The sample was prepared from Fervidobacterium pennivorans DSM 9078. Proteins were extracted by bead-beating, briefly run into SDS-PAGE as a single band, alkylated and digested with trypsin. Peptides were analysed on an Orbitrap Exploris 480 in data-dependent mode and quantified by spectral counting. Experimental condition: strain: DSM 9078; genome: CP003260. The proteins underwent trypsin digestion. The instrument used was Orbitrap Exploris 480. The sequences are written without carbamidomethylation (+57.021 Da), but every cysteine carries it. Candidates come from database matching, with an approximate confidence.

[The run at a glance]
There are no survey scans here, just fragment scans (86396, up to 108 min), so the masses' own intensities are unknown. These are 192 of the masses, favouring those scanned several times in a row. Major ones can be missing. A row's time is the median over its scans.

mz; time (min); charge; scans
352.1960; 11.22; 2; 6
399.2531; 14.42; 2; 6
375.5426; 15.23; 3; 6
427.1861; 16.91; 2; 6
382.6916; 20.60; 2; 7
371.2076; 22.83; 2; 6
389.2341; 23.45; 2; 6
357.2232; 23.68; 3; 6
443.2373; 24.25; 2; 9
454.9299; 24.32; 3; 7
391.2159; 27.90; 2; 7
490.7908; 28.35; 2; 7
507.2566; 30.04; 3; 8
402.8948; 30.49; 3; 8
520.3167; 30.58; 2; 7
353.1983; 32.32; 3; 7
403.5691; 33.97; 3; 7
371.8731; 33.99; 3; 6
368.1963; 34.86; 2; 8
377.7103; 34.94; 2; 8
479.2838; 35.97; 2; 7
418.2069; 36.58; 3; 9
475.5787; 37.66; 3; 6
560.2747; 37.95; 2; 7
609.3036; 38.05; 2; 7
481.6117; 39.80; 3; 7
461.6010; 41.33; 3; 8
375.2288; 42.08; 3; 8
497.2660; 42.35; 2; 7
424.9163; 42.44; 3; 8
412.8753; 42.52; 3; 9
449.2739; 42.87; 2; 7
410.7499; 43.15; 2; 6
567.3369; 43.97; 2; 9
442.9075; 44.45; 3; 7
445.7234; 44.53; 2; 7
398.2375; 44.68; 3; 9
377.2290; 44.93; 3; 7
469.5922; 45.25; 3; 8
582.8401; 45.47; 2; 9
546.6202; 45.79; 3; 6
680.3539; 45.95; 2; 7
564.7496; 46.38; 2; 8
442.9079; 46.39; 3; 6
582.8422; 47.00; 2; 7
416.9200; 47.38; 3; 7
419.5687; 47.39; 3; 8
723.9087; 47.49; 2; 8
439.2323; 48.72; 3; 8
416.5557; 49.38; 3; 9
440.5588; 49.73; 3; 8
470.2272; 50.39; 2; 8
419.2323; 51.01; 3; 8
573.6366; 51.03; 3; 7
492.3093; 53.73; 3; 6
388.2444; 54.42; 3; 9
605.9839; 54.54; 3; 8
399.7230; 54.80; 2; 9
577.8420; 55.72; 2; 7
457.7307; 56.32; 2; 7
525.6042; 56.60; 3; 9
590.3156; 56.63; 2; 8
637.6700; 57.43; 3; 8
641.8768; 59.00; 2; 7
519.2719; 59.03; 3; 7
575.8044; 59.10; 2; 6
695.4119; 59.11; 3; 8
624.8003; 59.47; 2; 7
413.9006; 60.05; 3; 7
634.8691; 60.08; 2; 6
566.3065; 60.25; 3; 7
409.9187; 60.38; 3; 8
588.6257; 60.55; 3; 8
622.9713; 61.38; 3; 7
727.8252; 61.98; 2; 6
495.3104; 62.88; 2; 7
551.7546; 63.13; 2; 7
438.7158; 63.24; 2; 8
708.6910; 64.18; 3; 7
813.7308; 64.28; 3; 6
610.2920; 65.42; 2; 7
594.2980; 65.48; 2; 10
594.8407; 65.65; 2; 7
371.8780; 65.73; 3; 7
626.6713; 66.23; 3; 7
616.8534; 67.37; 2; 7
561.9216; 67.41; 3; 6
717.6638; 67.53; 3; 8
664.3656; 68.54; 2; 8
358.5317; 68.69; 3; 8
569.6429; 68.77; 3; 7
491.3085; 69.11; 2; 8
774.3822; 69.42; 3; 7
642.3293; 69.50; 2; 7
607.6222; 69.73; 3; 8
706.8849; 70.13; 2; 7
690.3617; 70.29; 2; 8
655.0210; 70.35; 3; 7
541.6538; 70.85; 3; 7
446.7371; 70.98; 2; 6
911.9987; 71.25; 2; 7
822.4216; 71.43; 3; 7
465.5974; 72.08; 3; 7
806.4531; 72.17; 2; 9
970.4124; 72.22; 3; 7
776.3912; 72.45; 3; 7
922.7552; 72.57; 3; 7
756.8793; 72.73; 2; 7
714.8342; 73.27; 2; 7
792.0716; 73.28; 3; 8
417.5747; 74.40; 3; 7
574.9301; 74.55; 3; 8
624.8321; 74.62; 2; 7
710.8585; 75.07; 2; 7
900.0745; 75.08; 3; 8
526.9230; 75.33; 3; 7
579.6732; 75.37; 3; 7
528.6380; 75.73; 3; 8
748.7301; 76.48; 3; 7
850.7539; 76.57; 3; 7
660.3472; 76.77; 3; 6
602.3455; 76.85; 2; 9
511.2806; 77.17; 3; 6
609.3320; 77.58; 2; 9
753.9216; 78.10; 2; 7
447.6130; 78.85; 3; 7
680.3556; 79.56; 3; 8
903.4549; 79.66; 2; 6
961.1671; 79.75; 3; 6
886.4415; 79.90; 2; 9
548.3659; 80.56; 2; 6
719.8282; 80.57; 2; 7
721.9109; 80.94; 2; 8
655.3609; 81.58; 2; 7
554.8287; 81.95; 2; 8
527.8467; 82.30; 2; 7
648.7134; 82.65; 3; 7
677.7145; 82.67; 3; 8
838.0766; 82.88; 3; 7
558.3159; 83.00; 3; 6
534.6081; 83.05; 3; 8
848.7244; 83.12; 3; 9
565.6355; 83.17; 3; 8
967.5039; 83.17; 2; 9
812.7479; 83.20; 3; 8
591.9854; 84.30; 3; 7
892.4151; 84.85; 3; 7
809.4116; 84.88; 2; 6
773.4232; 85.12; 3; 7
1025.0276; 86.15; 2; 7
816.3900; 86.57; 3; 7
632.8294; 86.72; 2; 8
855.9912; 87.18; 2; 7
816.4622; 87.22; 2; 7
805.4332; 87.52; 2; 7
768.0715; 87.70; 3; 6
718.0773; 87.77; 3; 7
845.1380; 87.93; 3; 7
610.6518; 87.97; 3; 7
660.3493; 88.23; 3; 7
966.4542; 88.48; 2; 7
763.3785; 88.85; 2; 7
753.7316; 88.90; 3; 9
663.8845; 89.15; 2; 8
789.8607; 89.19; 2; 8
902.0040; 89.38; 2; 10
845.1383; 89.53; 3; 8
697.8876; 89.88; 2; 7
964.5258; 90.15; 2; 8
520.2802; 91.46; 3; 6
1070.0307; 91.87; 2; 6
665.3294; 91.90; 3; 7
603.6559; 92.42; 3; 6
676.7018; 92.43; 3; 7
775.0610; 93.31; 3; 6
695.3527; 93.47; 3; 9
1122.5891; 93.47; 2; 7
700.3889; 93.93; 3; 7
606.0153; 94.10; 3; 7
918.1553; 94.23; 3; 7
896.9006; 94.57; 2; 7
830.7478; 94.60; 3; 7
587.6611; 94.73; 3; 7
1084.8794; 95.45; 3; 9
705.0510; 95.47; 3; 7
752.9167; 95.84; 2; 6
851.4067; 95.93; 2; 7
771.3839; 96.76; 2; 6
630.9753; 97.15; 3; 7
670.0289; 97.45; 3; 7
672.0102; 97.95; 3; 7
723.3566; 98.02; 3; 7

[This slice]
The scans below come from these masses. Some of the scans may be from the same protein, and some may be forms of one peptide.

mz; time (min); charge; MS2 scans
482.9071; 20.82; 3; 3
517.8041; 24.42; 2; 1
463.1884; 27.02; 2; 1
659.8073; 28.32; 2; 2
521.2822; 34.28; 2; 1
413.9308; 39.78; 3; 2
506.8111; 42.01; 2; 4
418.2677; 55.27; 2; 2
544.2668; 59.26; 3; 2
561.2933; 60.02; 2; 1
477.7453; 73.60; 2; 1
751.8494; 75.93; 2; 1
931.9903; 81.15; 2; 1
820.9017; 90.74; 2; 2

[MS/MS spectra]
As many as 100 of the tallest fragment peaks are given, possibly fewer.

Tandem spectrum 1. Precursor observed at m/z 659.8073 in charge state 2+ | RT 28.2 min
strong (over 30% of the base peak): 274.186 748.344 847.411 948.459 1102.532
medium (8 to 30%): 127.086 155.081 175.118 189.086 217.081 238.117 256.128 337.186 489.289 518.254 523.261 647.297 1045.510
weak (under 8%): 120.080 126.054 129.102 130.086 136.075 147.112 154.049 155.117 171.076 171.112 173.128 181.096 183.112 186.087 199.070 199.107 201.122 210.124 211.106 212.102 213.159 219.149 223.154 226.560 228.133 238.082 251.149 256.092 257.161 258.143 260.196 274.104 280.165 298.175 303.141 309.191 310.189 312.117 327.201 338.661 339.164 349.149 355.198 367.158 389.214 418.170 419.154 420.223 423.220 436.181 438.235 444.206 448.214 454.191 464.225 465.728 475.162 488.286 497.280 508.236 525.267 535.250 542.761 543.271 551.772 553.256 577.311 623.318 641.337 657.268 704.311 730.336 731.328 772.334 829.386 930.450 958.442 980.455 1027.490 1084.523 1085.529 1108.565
Assignments:
y1 +R 175.118
y2 +V 274.186
y3 +D 389.214
y4 +E 518.254
y5 +E 647.297
y6 +T 748.344
y7 +V 847.411
y8 +T 948.459
y9 +P 1045.510
y9^2+ 523.261
y10 +G 1102.532
y10^2+ 551.772
b2 +SE 217.081
b3 +G 274.104
y2-17 257.161
y6-18 730.336
y8-18 930.450
y8-18^2+ 465.728
y10-18 1084.523
y10-18^2+ 542.761
b2-18 199.070
b3-18 256.092
b5-18 454.191
b6-18 553.256
a2 189.086
internal GP-28 127.086
internal GP 155.081
internal PT-28 171.112
internal TV-28 173.128
internal PT-18 181.096
internal TV-18 183.112
internal PT 199.107
internal TV 201.122
internal GPT-18 238.117
internal GPT 256.128
internal PTV-18 280.165
internal PTV 298.175
internal GPTV 355.198
internal TEED 475.162
y10-18 isotope 1085.529
Call: SEGPTVTEEDVR - very high
From: Fructose-1-phosphate kinase/fructose-6-phosphate kinase (Ferpe_1080, H9UCE2)

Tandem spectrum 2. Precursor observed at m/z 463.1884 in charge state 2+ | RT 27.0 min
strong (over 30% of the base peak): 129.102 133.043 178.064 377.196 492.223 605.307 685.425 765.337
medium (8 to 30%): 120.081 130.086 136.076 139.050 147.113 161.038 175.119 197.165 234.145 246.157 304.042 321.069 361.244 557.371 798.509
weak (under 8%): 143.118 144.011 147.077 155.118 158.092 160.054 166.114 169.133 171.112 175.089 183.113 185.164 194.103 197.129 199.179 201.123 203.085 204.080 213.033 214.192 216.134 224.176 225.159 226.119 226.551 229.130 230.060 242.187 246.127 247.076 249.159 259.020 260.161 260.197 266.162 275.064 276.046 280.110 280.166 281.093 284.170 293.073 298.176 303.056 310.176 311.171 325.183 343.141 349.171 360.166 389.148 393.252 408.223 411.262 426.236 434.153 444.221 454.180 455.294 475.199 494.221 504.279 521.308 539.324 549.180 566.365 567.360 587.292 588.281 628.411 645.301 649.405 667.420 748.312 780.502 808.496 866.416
Assignments:
y1 +R 175.119
y2 +A 246.157
y3 +M 377.196
y4 +D 492.223
y5 +L 605.307
y6 +C 765.337
b2 +CC 321.069
b3 +L 434.153
b4 +D 549.180
y1-17 158.092
y2-17 229.130
y3-17 360.166
y4-17 475.199
y5-18 587.292
y5-17 588.281
y6-17 748.312
b2-18 303.056
a1 133.043
a2 293.073
parent-18^2+ 454.180
internal CLD 389.148
Call: CCLDMAR - very high
From: Fructose-1-phosphate kinase/fructose-6-phosphate kinase (Ferpe_1080, H9UCE2)
Probable second peptide in the scan: KIGAPVTLK [z=2] - y1 147.113, b2 242.187, y2 260.197, y3 361.244, b6 566.365, y7 685.425, b8 780.502, y8 798.509

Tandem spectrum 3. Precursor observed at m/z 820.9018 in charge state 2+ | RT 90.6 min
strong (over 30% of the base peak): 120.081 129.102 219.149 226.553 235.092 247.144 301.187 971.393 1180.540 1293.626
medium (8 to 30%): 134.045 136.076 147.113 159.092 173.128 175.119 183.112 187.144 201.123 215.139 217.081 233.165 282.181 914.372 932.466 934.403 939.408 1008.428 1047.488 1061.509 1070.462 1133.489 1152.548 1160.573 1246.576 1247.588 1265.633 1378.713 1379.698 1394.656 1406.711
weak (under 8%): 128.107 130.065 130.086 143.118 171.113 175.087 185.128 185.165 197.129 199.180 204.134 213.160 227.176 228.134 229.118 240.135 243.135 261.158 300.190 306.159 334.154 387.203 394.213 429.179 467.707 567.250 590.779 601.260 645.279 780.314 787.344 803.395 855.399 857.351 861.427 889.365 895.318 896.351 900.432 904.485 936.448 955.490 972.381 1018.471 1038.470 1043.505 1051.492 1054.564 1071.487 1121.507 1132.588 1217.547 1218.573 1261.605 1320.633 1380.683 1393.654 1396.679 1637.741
Assignments:
y1 +D 134.045
y2 +T 235.092
y7 861.427
y8 +A 932.466
y9 +E 1061.509
y10 +W 1247.588
y11 +F 1394.656
b2 +FV 247.144
b3 +F 394.213
b8 1051.492
b9 +E 1180.540
b9^2+ 590.779
b10 +I 1293.626
b11 +I 1406.711
y2-18 217.081
y9-18 1043.505
a2 219.149
a9 1152.548
a10 1265.633
a11 1378.713
internal IT-28 187.144
internal IT-18 197.129
internal II-28 199.180
internal IT 215.139
internal II 227.176
internal EI 243.135
internal FW-28 306.159
internal FW 334.154
F immonium 120.081
W immonium 159.092
Call: FVFWEARDEIITD - very high
From: Fructose-1-phosphate kinase/fructose-6-phosphate kinase (Ferpe_1080, H9UCE2)

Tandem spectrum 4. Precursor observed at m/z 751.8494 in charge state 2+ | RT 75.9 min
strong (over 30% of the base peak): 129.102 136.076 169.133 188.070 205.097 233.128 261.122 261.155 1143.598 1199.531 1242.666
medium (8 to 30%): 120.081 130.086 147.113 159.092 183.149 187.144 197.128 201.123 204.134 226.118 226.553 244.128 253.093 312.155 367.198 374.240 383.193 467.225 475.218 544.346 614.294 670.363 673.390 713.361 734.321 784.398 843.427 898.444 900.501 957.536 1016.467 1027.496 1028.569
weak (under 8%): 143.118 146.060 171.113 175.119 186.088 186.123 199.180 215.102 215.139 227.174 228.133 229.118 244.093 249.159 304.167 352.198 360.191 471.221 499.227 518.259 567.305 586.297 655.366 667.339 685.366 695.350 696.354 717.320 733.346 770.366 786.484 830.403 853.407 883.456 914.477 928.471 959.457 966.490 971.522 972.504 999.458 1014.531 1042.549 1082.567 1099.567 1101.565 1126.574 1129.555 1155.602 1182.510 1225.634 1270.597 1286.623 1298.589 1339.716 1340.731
Assignments:
y1 +W 205.097
y2 +V 304.167
b2 +TI 215.139
b3 +H 352.198
b4 +D 467.225
b5 +F 614.294
b6 +V 713.361
b7 +A 784.398
b8 +N 898.444
b11 +EDG 1199.531
b12 +V 1298.589
b2-18 197.128
b6-18 695.350
b11-17 1182.510
a2 187.144
a5 586.297
a6 685.366
a12 1270.597
F immonium 120.081
W immonium 159.092
Call: TIHDFVANEDGVW - very high
From: Fructose-1-phosphate kinase/fructose-6-phosphate kinase (Ferpe_1080, H9UCE2)

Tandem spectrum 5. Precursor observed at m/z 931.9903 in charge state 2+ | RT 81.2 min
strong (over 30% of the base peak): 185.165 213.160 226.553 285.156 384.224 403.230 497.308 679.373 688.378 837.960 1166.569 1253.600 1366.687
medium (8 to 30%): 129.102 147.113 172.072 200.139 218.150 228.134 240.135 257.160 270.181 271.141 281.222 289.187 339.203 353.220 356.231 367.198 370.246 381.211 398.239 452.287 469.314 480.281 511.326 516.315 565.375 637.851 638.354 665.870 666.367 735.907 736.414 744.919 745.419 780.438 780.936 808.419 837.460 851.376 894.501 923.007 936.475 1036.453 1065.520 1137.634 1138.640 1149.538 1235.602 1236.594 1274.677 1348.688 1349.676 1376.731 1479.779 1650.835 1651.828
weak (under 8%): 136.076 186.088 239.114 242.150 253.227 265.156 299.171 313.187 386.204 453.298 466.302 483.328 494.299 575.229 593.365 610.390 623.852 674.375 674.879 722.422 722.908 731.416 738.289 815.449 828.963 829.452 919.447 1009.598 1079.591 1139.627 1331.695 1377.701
Assignments:
y1 +K 147.113
y2 +A 218.150
y3 +A 289.187
y4 +N 403.230
y5 +I 516.315
y6 +Y 679.373
y7 +E 808.419
y8 +Q 936.475
y9 +E 1065.520
y10 +T 1166.569
y11 +S 1253.600
y12 +L 1366.687
y13 +I 1479.779
y15 +GN 1650.835
b2 +VL 213.160
b3 +G 270.181
b4 +N 384.224
b5 +I 497.308
b6 +L 610.390
y1-18 129.102
y2-18 200.139
y4-17 386.204
y8-17 919.447
y10-17 1149.538
b4-17 367.198
b5-17 480.281
b6-17 593.365
a2 185.165
a4 356.231
a5 469.314
internal GN 172.072
internal NA 186.088
internal NI 228.134
internal LGN 285.156
internal INA 299.171
internal LGNI 398.239
Y immonium 136.076
y15 isotope 1651.828
Call: VLGNILSTEQEYINAAK - high
From: Fructose-1-phosphate kinase/fructose-6-phosphate kinase (Ferpe_1080, H9UCE2)

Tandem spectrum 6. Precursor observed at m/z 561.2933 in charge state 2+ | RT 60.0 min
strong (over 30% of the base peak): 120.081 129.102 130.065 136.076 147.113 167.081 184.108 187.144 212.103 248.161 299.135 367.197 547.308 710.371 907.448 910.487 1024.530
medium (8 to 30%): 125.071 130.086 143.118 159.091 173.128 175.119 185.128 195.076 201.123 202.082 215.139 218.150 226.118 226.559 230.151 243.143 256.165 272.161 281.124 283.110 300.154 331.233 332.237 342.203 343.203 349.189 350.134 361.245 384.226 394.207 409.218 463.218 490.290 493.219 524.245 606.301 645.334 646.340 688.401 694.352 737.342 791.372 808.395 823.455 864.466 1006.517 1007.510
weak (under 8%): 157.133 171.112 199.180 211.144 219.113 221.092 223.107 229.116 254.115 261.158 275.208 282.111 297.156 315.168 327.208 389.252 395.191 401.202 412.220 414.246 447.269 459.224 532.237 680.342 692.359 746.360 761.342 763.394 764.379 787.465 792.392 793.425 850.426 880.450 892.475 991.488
Assignments:
y1 +K 147.113
y2 +T 248.161
y3 +L 361.245
y4 +E 490.290
y5 +G 547.308
y6 +Y 710.371
y7 +I 823.455
y8 +S 910.487
y9 +N 1024.530
b2 +PN 212.103
b3 +S 299.135
b4 +I 412.220
b7 +YGE 761.342
y1-18 129.102
y1-17 130.086
y2-18 230.151
y6-18 692.359
y8-18 892.475
y9-18 1006.517
y9-17 1007.510
b2-17 195.076
b3-18 281.124
b3-17 282.111
b4-18 394.207
b4-17 395.191
a2 184.108
a4 384.226
internal SI-28 173.128
internal LT-28 187.144
internal SI 201.123
internal NS 202.082
internal LT 215.139
internal YG 221.092
internal NSI-18 297.156
internal GEL 300.154
internal NSI 315.168
internal YGE 350.134
internal GELT 401.202
internal IYGE 463.218
Y immonium 136.076
Call: PNSIYGELTK - very high
From: Fructose-1-phosphate kinase/fructose-6-phosphate kinase (Ferpe_1080, H9UCE2)

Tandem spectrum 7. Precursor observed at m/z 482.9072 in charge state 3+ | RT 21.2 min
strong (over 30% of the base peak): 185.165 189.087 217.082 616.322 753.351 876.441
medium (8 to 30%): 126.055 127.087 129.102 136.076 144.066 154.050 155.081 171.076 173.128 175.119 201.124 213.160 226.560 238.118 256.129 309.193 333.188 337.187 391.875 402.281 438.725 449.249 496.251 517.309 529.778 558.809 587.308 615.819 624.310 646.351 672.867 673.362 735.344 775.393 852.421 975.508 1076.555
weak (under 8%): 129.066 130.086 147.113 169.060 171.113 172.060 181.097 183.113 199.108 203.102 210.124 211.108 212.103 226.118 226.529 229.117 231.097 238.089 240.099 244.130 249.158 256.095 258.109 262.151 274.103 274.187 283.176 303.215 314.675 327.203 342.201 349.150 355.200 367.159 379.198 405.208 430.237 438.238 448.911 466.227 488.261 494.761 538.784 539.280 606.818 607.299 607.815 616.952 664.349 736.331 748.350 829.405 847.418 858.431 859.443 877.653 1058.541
Compared with scan 1, this peptide measures about 128.10 Da heavier. The peaks in common include scan 1's b2 and b3. Shifted by that mass: that scan's y1 to 303.215 (y2 here), y2 to 402.281 (y3 here), y3 to 517.309 (y4 here), y4 to 646.351 (y5 here), y5 to 775.393 (y6 here).
Assignments:
y1 +K 147.113
y2 +R 303.215
y3 +V 402.281
y4 +D 517.309
y5 +E 646.351
y6 +E 775.393
y7 +T 876.441
y7^2+ 438.725
y8 +V 975.508
y8^2+ 488.261
y9 +T 1076.555
y9^2+ 538.784
y10^2+ +P 587.308
y10^3+ 391.875
y11^2+ +G 615.819
b2 +SE 217.082
b3 +G 274.103
y1-18 129.102
y1-17 130.086
y5-18^2+ 314.675
y6-18^2+ 379.198
y7-18 858.431
y9-18 1058.541
y9-18^2+ 529.778
y11-18^2+ 606.818
b3-18 256.095
a2 189.087
internal GPT-18 238.118
internal GPT 256.129
internal GPTV 355.200
Call: SEGPTVTEEDVRK - very high
From: Fructose-1-phosphate kinase/fructose-6-phosphate kinase (Ferpe_1080, H9UCE2)

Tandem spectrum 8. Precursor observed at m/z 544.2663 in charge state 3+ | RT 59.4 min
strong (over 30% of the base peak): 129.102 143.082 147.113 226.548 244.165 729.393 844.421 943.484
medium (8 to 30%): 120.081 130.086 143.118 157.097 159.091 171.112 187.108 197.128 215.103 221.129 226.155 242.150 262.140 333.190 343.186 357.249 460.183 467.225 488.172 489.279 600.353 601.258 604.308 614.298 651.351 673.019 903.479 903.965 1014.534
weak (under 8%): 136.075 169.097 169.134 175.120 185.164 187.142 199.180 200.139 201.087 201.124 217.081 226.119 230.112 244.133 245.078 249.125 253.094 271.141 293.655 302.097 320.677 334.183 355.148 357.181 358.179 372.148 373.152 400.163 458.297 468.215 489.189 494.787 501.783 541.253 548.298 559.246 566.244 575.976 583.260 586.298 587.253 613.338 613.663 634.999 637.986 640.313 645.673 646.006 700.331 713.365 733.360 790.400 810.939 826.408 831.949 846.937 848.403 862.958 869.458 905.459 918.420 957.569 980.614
Relative to scan 4, this peptide measures about 128.09 Da heavier. The peaks in common include scan 4's b4, b5 and b6. Moved by the same mass: that scan's y1 to 333.190 (y2 here).
Assignments:
y1 +K 147.113
y2 +W 333.190
y4 +GV 489.279
y5 +D 604.308
y6 +E 733.360
y8 +AN 918.420
y11^2+ +DFV 640.313
b4 467.225
b5 +F 614.298
b6 +V 713.365
b6^2+ 357.181
y1-18 129.102
y1-17 130.086
y5-18 586.298
y5-18^2+ 293.655
y6-18^2+ 358.179
y12-17^2+ 700.331
b2-18 197.128
b3-18 334.183
a2 187.142
F immonium 120.081
W immonium 159.091
Call: TIHDFVANEDGVWK - very high
From: Fructose-1-phosphate kinase/fructose-6-phosphate kinase (Ferpe_1080, H9UCE2)

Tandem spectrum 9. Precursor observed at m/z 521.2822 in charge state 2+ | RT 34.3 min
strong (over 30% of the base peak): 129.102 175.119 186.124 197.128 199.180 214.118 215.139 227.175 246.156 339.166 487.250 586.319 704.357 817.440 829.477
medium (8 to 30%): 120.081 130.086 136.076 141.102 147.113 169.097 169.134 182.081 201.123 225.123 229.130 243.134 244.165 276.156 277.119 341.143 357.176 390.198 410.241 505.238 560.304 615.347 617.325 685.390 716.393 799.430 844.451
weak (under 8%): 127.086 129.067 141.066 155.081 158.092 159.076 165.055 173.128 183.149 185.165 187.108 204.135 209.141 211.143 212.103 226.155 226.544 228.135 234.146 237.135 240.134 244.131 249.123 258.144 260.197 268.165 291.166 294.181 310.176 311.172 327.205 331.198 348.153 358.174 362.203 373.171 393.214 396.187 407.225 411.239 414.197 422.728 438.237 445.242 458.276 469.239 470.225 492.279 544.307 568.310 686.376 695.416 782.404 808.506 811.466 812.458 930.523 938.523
Assignments:
y1 +K 147.113
y2 +E 276.156
y3 +N 390.198
y4 +P 487.250
y4^2+ 244.131
y5 +V 586.319
y6 +V 685.390
y7 +N 799.430
b2 +EL 243.134
b3 +N 357.176
y1-18 129.102
y1-17 130.086
y2-18 258.144
y3-17 373.171
y4-18 469.239
y4-17 470.225
y5-18 568.310
y7-17 782.404
b2-18 225.123
b3-18 339.166
b4-18 438.237
a2 215.139
internal VPN 311.172
internal LNV 327.205
internal PNE 341.143
internal NVVP 410.241
Call: ELNVVPNEK - very high
From: Fructose-1-phosphate kinase/fructose-6-phosphate kinase (Ferpe_1080, H9UCE2)

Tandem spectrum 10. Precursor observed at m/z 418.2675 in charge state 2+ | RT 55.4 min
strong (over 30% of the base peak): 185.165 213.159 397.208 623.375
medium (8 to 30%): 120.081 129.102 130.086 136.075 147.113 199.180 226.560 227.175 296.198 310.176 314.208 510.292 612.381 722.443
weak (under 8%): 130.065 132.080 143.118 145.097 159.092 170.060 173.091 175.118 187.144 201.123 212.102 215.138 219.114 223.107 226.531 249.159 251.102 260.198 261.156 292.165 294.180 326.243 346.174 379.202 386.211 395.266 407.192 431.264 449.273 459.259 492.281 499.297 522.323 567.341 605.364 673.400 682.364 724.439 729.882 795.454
Assignments:
y1 +K 147.113
y2 +Y 310.176
y3 +S 397.208
y4 +L 510.292
y5 +I 623.375
y6 +V 722.443
b2 +LV 213.159
b3 +I 326.243
y1-18 129.102
y1-17 130.086
y2-18 292.165
y4-18 492.281
y5-18 605.364
a2 185.165
internal IL-28 199.180
internal LS 201.123
internal SY-28 223.107
internal IL 227.175
internal SY 251.102
internal ILS-18 296.198
internal ILS 314.208
Y immonium 136.075
Call: LVILSYK - very high
From: Fructose-1-phosphate kinase/fructose-6-phosphate kinase (Ferpe_1080, H9UCE2)

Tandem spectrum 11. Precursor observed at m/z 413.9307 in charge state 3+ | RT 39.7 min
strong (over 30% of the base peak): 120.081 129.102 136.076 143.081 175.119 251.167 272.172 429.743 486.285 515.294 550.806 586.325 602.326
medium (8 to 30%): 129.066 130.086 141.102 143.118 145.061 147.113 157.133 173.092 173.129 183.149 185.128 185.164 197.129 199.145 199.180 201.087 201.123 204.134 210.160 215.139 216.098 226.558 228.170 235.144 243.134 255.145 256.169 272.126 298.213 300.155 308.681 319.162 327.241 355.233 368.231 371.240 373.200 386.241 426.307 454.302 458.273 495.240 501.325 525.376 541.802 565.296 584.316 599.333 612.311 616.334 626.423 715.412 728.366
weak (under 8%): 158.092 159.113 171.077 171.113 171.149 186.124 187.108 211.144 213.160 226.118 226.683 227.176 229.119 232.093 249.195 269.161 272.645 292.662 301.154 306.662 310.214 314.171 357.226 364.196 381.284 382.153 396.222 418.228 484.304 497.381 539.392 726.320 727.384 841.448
Assignments:
y1 +R 175.119
y2 +P 272.172
y3 +V 371.240
y3^2+ 186.124
y4 +S 458.273
y5 +G 515.294
y6 +S 602.326
y7 +I 715.412
b2 +VK 228.170
b3 +V 327.241
b4 +V 426.307
b5 +V 525.376
y1-17 158.092
y2-17 255.145
y6-18 584.316
y6-18^2+ 292.662
b2-18 210.160
b2-17 211.144
b3-17 310.214
a5 497.381
internal SGS 232.093
internal VVV 298.213
Call: VKVVVISGSVPR - very high
From: Fructose-1-phosphate kinase/fructose-6-phosphate kinase (Ferpe_1080, H9UCE2)

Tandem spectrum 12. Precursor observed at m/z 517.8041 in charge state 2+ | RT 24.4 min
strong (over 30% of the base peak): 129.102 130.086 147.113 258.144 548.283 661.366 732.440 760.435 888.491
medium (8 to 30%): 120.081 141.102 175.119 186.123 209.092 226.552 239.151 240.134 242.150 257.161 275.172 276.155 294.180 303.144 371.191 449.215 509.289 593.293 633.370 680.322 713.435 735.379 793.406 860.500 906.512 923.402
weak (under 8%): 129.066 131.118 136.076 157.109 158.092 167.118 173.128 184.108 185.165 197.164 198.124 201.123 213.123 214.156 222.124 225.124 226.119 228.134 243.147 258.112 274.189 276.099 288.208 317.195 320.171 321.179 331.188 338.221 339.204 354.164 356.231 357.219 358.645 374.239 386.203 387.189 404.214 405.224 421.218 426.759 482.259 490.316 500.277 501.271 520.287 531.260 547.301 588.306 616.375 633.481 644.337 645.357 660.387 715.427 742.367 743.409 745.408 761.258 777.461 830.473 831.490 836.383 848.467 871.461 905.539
Assignments:
y1 +K 147.113
y2 +Q 275.172
y3 +V 374.239
b2 +RY 320.171
b3 +E 449.215
b4 +V 548.283
b5 +L 661.366
b5^2+ 331.188
b6 +V 760.435
b7 +Q 888.491
y1-18 129.102
y1-17 130.086
y2-18 257.161
y2-17 258.144
y3-18 356.231
b2-17 303.144
b4-17 531.260
b5-17 644.337
b6-17 743.409
b7-17 871.461
a3 421.218
a4 520.287
a5 633.370
a6 732.440
a7 860.500
parent-17^2+ 509.289
internal VQ 228.134
Y immonium 136.076
Call: RYEVLVQK - very high
From: Fructose-1-phosphate kinase/fructose-6-phosphate kinase (Ferpe_1080, H9UCE2)

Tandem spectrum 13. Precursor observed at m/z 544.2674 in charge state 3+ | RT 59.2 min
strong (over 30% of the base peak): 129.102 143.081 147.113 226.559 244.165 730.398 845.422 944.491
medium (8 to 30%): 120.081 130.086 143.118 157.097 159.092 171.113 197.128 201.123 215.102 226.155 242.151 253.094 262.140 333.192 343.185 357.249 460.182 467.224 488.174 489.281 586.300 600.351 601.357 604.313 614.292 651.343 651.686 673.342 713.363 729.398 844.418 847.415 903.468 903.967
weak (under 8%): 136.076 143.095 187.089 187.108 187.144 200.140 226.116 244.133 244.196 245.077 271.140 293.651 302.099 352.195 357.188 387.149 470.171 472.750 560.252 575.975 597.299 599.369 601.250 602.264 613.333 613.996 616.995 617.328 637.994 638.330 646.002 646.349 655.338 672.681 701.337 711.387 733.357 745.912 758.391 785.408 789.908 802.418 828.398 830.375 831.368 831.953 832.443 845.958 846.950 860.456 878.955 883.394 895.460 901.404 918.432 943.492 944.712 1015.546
The same precursor as scan 8 and at about the same time. Shared peaks include scan 8's b6, b6^2+, y1, y2, y4, y5, y6 and y8.
Assignments:
y1 +K 147.113
y2 +W 333.192
y4 +GV 489.281
y5 +D 604.313
y6 +E 733.357
y8 +AN 918.432
b3 +TIH 352.195
b4 +D 467.224
b5 +F 614.292
b6 +V 713.363
b6^2+ 357.188
y1-18 129.102
y1-17 130.086
y5-18 586.300
y5-18^2+ 293.651
y7-17 830.375
y8-17 901.404
b2-18 197.128
a2 187.144
internal EDG 302.099
F immonium 120.081
W immonium 159.092
Call: TIHDFVANEDGVWK - very high
From: Fructose-1-phosphate kinase/fructose-6-phosphate kinase (Ferpe_1080, H9UCE2)

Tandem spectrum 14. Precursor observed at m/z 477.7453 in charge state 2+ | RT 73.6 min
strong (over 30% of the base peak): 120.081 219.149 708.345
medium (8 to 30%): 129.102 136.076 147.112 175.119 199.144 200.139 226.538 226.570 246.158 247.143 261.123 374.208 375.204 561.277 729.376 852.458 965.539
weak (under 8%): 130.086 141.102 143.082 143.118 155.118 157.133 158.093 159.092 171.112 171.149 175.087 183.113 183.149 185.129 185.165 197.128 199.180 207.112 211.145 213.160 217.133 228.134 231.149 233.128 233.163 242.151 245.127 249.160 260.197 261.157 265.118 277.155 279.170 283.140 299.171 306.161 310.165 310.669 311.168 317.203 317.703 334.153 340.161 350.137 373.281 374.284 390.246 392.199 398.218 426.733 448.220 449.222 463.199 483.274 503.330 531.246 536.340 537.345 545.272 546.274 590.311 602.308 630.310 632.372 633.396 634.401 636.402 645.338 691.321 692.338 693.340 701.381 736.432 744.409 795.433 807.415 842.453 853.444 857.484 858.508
Relative to scan 3, this peptide measures about 686.31 Da lighter. Shared peaks include that scan's b2. Shifted by that mass: that scan's y7 to 175.119 (y1 here), y8 to 246.158 (y2 here), y10 to 561.277 (y4 here), y11 to 708.345 (y5 here).
Assignments:
y1 +R 175.119
y2 +A 246.158
y4 +WE 561.277
y5 +F 708.345
y6 +V 807.415
b2 +FV 247.143
y1-17 158.093
b5-18 691.321
a2 219.149
internal FWE 463.199
F immonium 120.081
W immonium 159.092
Call: FVFWEAR - very high
From: Fructose-1-phosphate kinase/fructose-6-phosphate kinase (Ferpe_1080, H9UCE2)

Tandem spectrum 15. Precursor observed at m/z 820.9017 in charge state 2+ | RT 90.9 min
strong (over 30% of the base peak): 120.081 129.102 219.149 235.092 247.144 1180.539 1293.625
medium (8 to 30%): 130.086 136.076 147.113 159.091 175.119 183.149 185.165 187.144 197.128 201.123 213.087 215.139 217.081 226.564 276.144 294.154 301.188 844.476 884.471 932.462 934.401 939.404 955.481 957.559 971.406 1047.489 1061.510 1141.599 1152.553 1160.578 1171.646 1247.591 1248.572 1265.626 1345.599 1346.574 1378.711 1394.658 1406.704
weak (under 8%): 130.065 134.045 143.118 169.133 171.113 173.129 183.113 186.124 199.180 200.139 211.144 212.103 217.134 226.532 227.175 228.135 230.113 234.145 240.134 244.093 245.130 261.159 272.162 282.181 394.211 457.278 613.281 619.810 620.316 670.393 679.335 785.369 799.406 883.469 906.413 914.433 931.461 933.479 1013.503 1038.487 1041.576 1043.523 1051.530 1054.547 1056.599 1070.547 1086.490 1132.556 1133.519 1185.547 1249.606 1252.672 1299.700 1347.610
Same precursor as scan 3 and at about the same time. Shared peaks include that scan's b10, b11, y1, y2, y8, y9, y10 and y11.
Assignments:
y1 +D 134.045
y2 +T 235.092
y8 932.462
y9 +E 1061.510
y10 +W 1247.591
y11 +F 1394.658
b2 +FV 247.144
b3 +F 394.211
b9 1180.539
b10 +I 1293.625
b11 +I 1406.704
y2-18 217.081
a2 219.149
a9 1152.553
a10 1265.626
a11 1378.711
F immonium 120.081
W immonium 159.091
Call: FVFWEARDEIITD - very high
From: Fructose-1-phosphate kinase/fructose-6-phosphate kinase (Ferpe_1080, H9UCE2)

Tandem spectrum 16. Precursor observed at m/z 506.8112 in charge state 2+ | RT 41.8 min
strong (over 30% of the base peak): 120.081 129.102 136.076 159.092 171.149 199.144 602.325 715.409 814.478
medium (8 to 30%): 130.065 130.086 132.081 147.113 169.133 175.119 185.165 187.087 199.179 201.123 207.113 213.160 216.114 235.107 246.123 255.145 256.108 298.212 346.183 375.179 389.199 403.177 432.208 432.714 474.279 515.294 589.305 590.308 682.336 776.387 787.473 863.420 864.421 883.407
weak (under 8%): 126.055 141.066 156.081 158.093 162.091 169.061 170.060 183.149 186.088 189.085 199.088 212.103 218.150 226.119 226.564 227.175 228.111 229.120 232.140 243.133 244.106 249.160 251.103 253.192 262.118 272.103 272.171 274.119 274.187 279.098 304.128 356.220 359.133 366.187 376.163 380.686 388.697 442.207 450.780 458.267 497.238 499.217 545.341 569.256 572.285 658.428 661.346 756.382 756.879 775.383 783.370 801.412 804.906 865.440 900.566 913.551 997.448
Compared with scan 11, this peptide measures about 227.16 Da lighter. Recurring here: that scan's y1, y2, y4, y5, y6 and y7. Shifted by that mass: scan 11's b4 to 199.144 (b2 here), b5 to 298.212 (b3 here).
Assignments:
y1 +R 175.119
y2 +P 272.171
y4 +SV 458.267
y5 +G 515.294
y6 +S 602.325
y7 +I 715.409
y8 +V 814.478
y9 +V 913.551
b2 +VV 199.144
b3 +V 298.212
y1-17 158.093
y2-17 255.145
a2 171.149
Call: VVVISGSVPR - very high
From: Fructose-1-phosphate kinase/fructose-6-phosphate kinase (Ferpe_1080, H9UCE2)

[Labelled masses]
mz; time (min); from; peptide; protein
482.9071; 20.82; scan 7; SEGPTVTEEDVRK; Fructose-1-phosphate kinase/fructose-6-phosphate kinase (H9UCE2)
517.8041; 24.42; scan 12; RYEVLVQK; Fructose-1-phosphate kinase/fructose-6-phosphate kinase (H9UCE2)
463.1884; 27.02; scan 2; CCLDMAR; Fructose-1-phosphate kinase/fructose-6-phosphate kinase (H9UCE2)
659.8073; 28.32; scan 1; SEGPTVTEEDVR; Fructose-1-phosphate kinase/fructose-6-phosphate kinase (H9UCE2)
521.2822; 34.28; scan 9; ELNVVPNEK; Fructose-1-phosphate kinase/fructose-6-phosphate kinase (H9UCE2)
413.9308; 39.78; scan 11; VKVVVISGSVPR; Fructose-1-phosphate kinase/fructose-6-phosphate kinase (H9UCE2)
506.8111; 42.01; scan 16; VVVISGSVPR; Fructose-1-phosphate kinase/fructose-6-phosphate kinase (H9UCE2)
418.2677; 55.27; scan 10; LVILSYK; Fructose-1-phosphate kinase/fructose-6-phosphate kinase (H9UCE2)
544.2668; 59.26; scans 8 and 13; TIHDFVANEDGVWK; Fructose-1-phosphate kinase/fructose-6-phosphate kinase (H9UCE2)
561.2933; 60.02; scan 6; PNSIYGELTK; Fructose-1-phosphate kinase/fructose-6-phosphate kinase (H9UCE2)
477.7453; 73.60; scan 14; FVFWEAR; Fructose-1-phosphate kinase/fructose-6-phosphate kinase (H9UCE2)
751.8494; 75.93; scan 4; TIHDFVANEDGVW; Fructose-1-phosphate kinase/fructose-6-phosphate kinase (H9UCE2)
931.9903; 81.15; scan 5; VLGNILSTEQEYINAAK; Fructose-1-phosphate kinase/fructose-6-phosphate kinase (H9UCE2)
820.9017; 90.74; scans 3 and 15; FVFWEARDEIITD; Fructose-1-phosphate kinase/fructose-6-phosphate kinase (H9UCE2)

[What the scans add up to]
- Scans 1, 2, 3, 4, 5, 6, 7, 8, 9, 10, 11, 12, 13, 14, 15 and 16: 14 peptides of Fructose-1-phosphate kinase/fructose-6-phosphate kinase (Ferpe_1080, H9UCE2). These scans cover residues 25-33, 111-123, 127-146, 149-158, 166-178, 198-214, 223-243 and 275-281 of its 317 residues.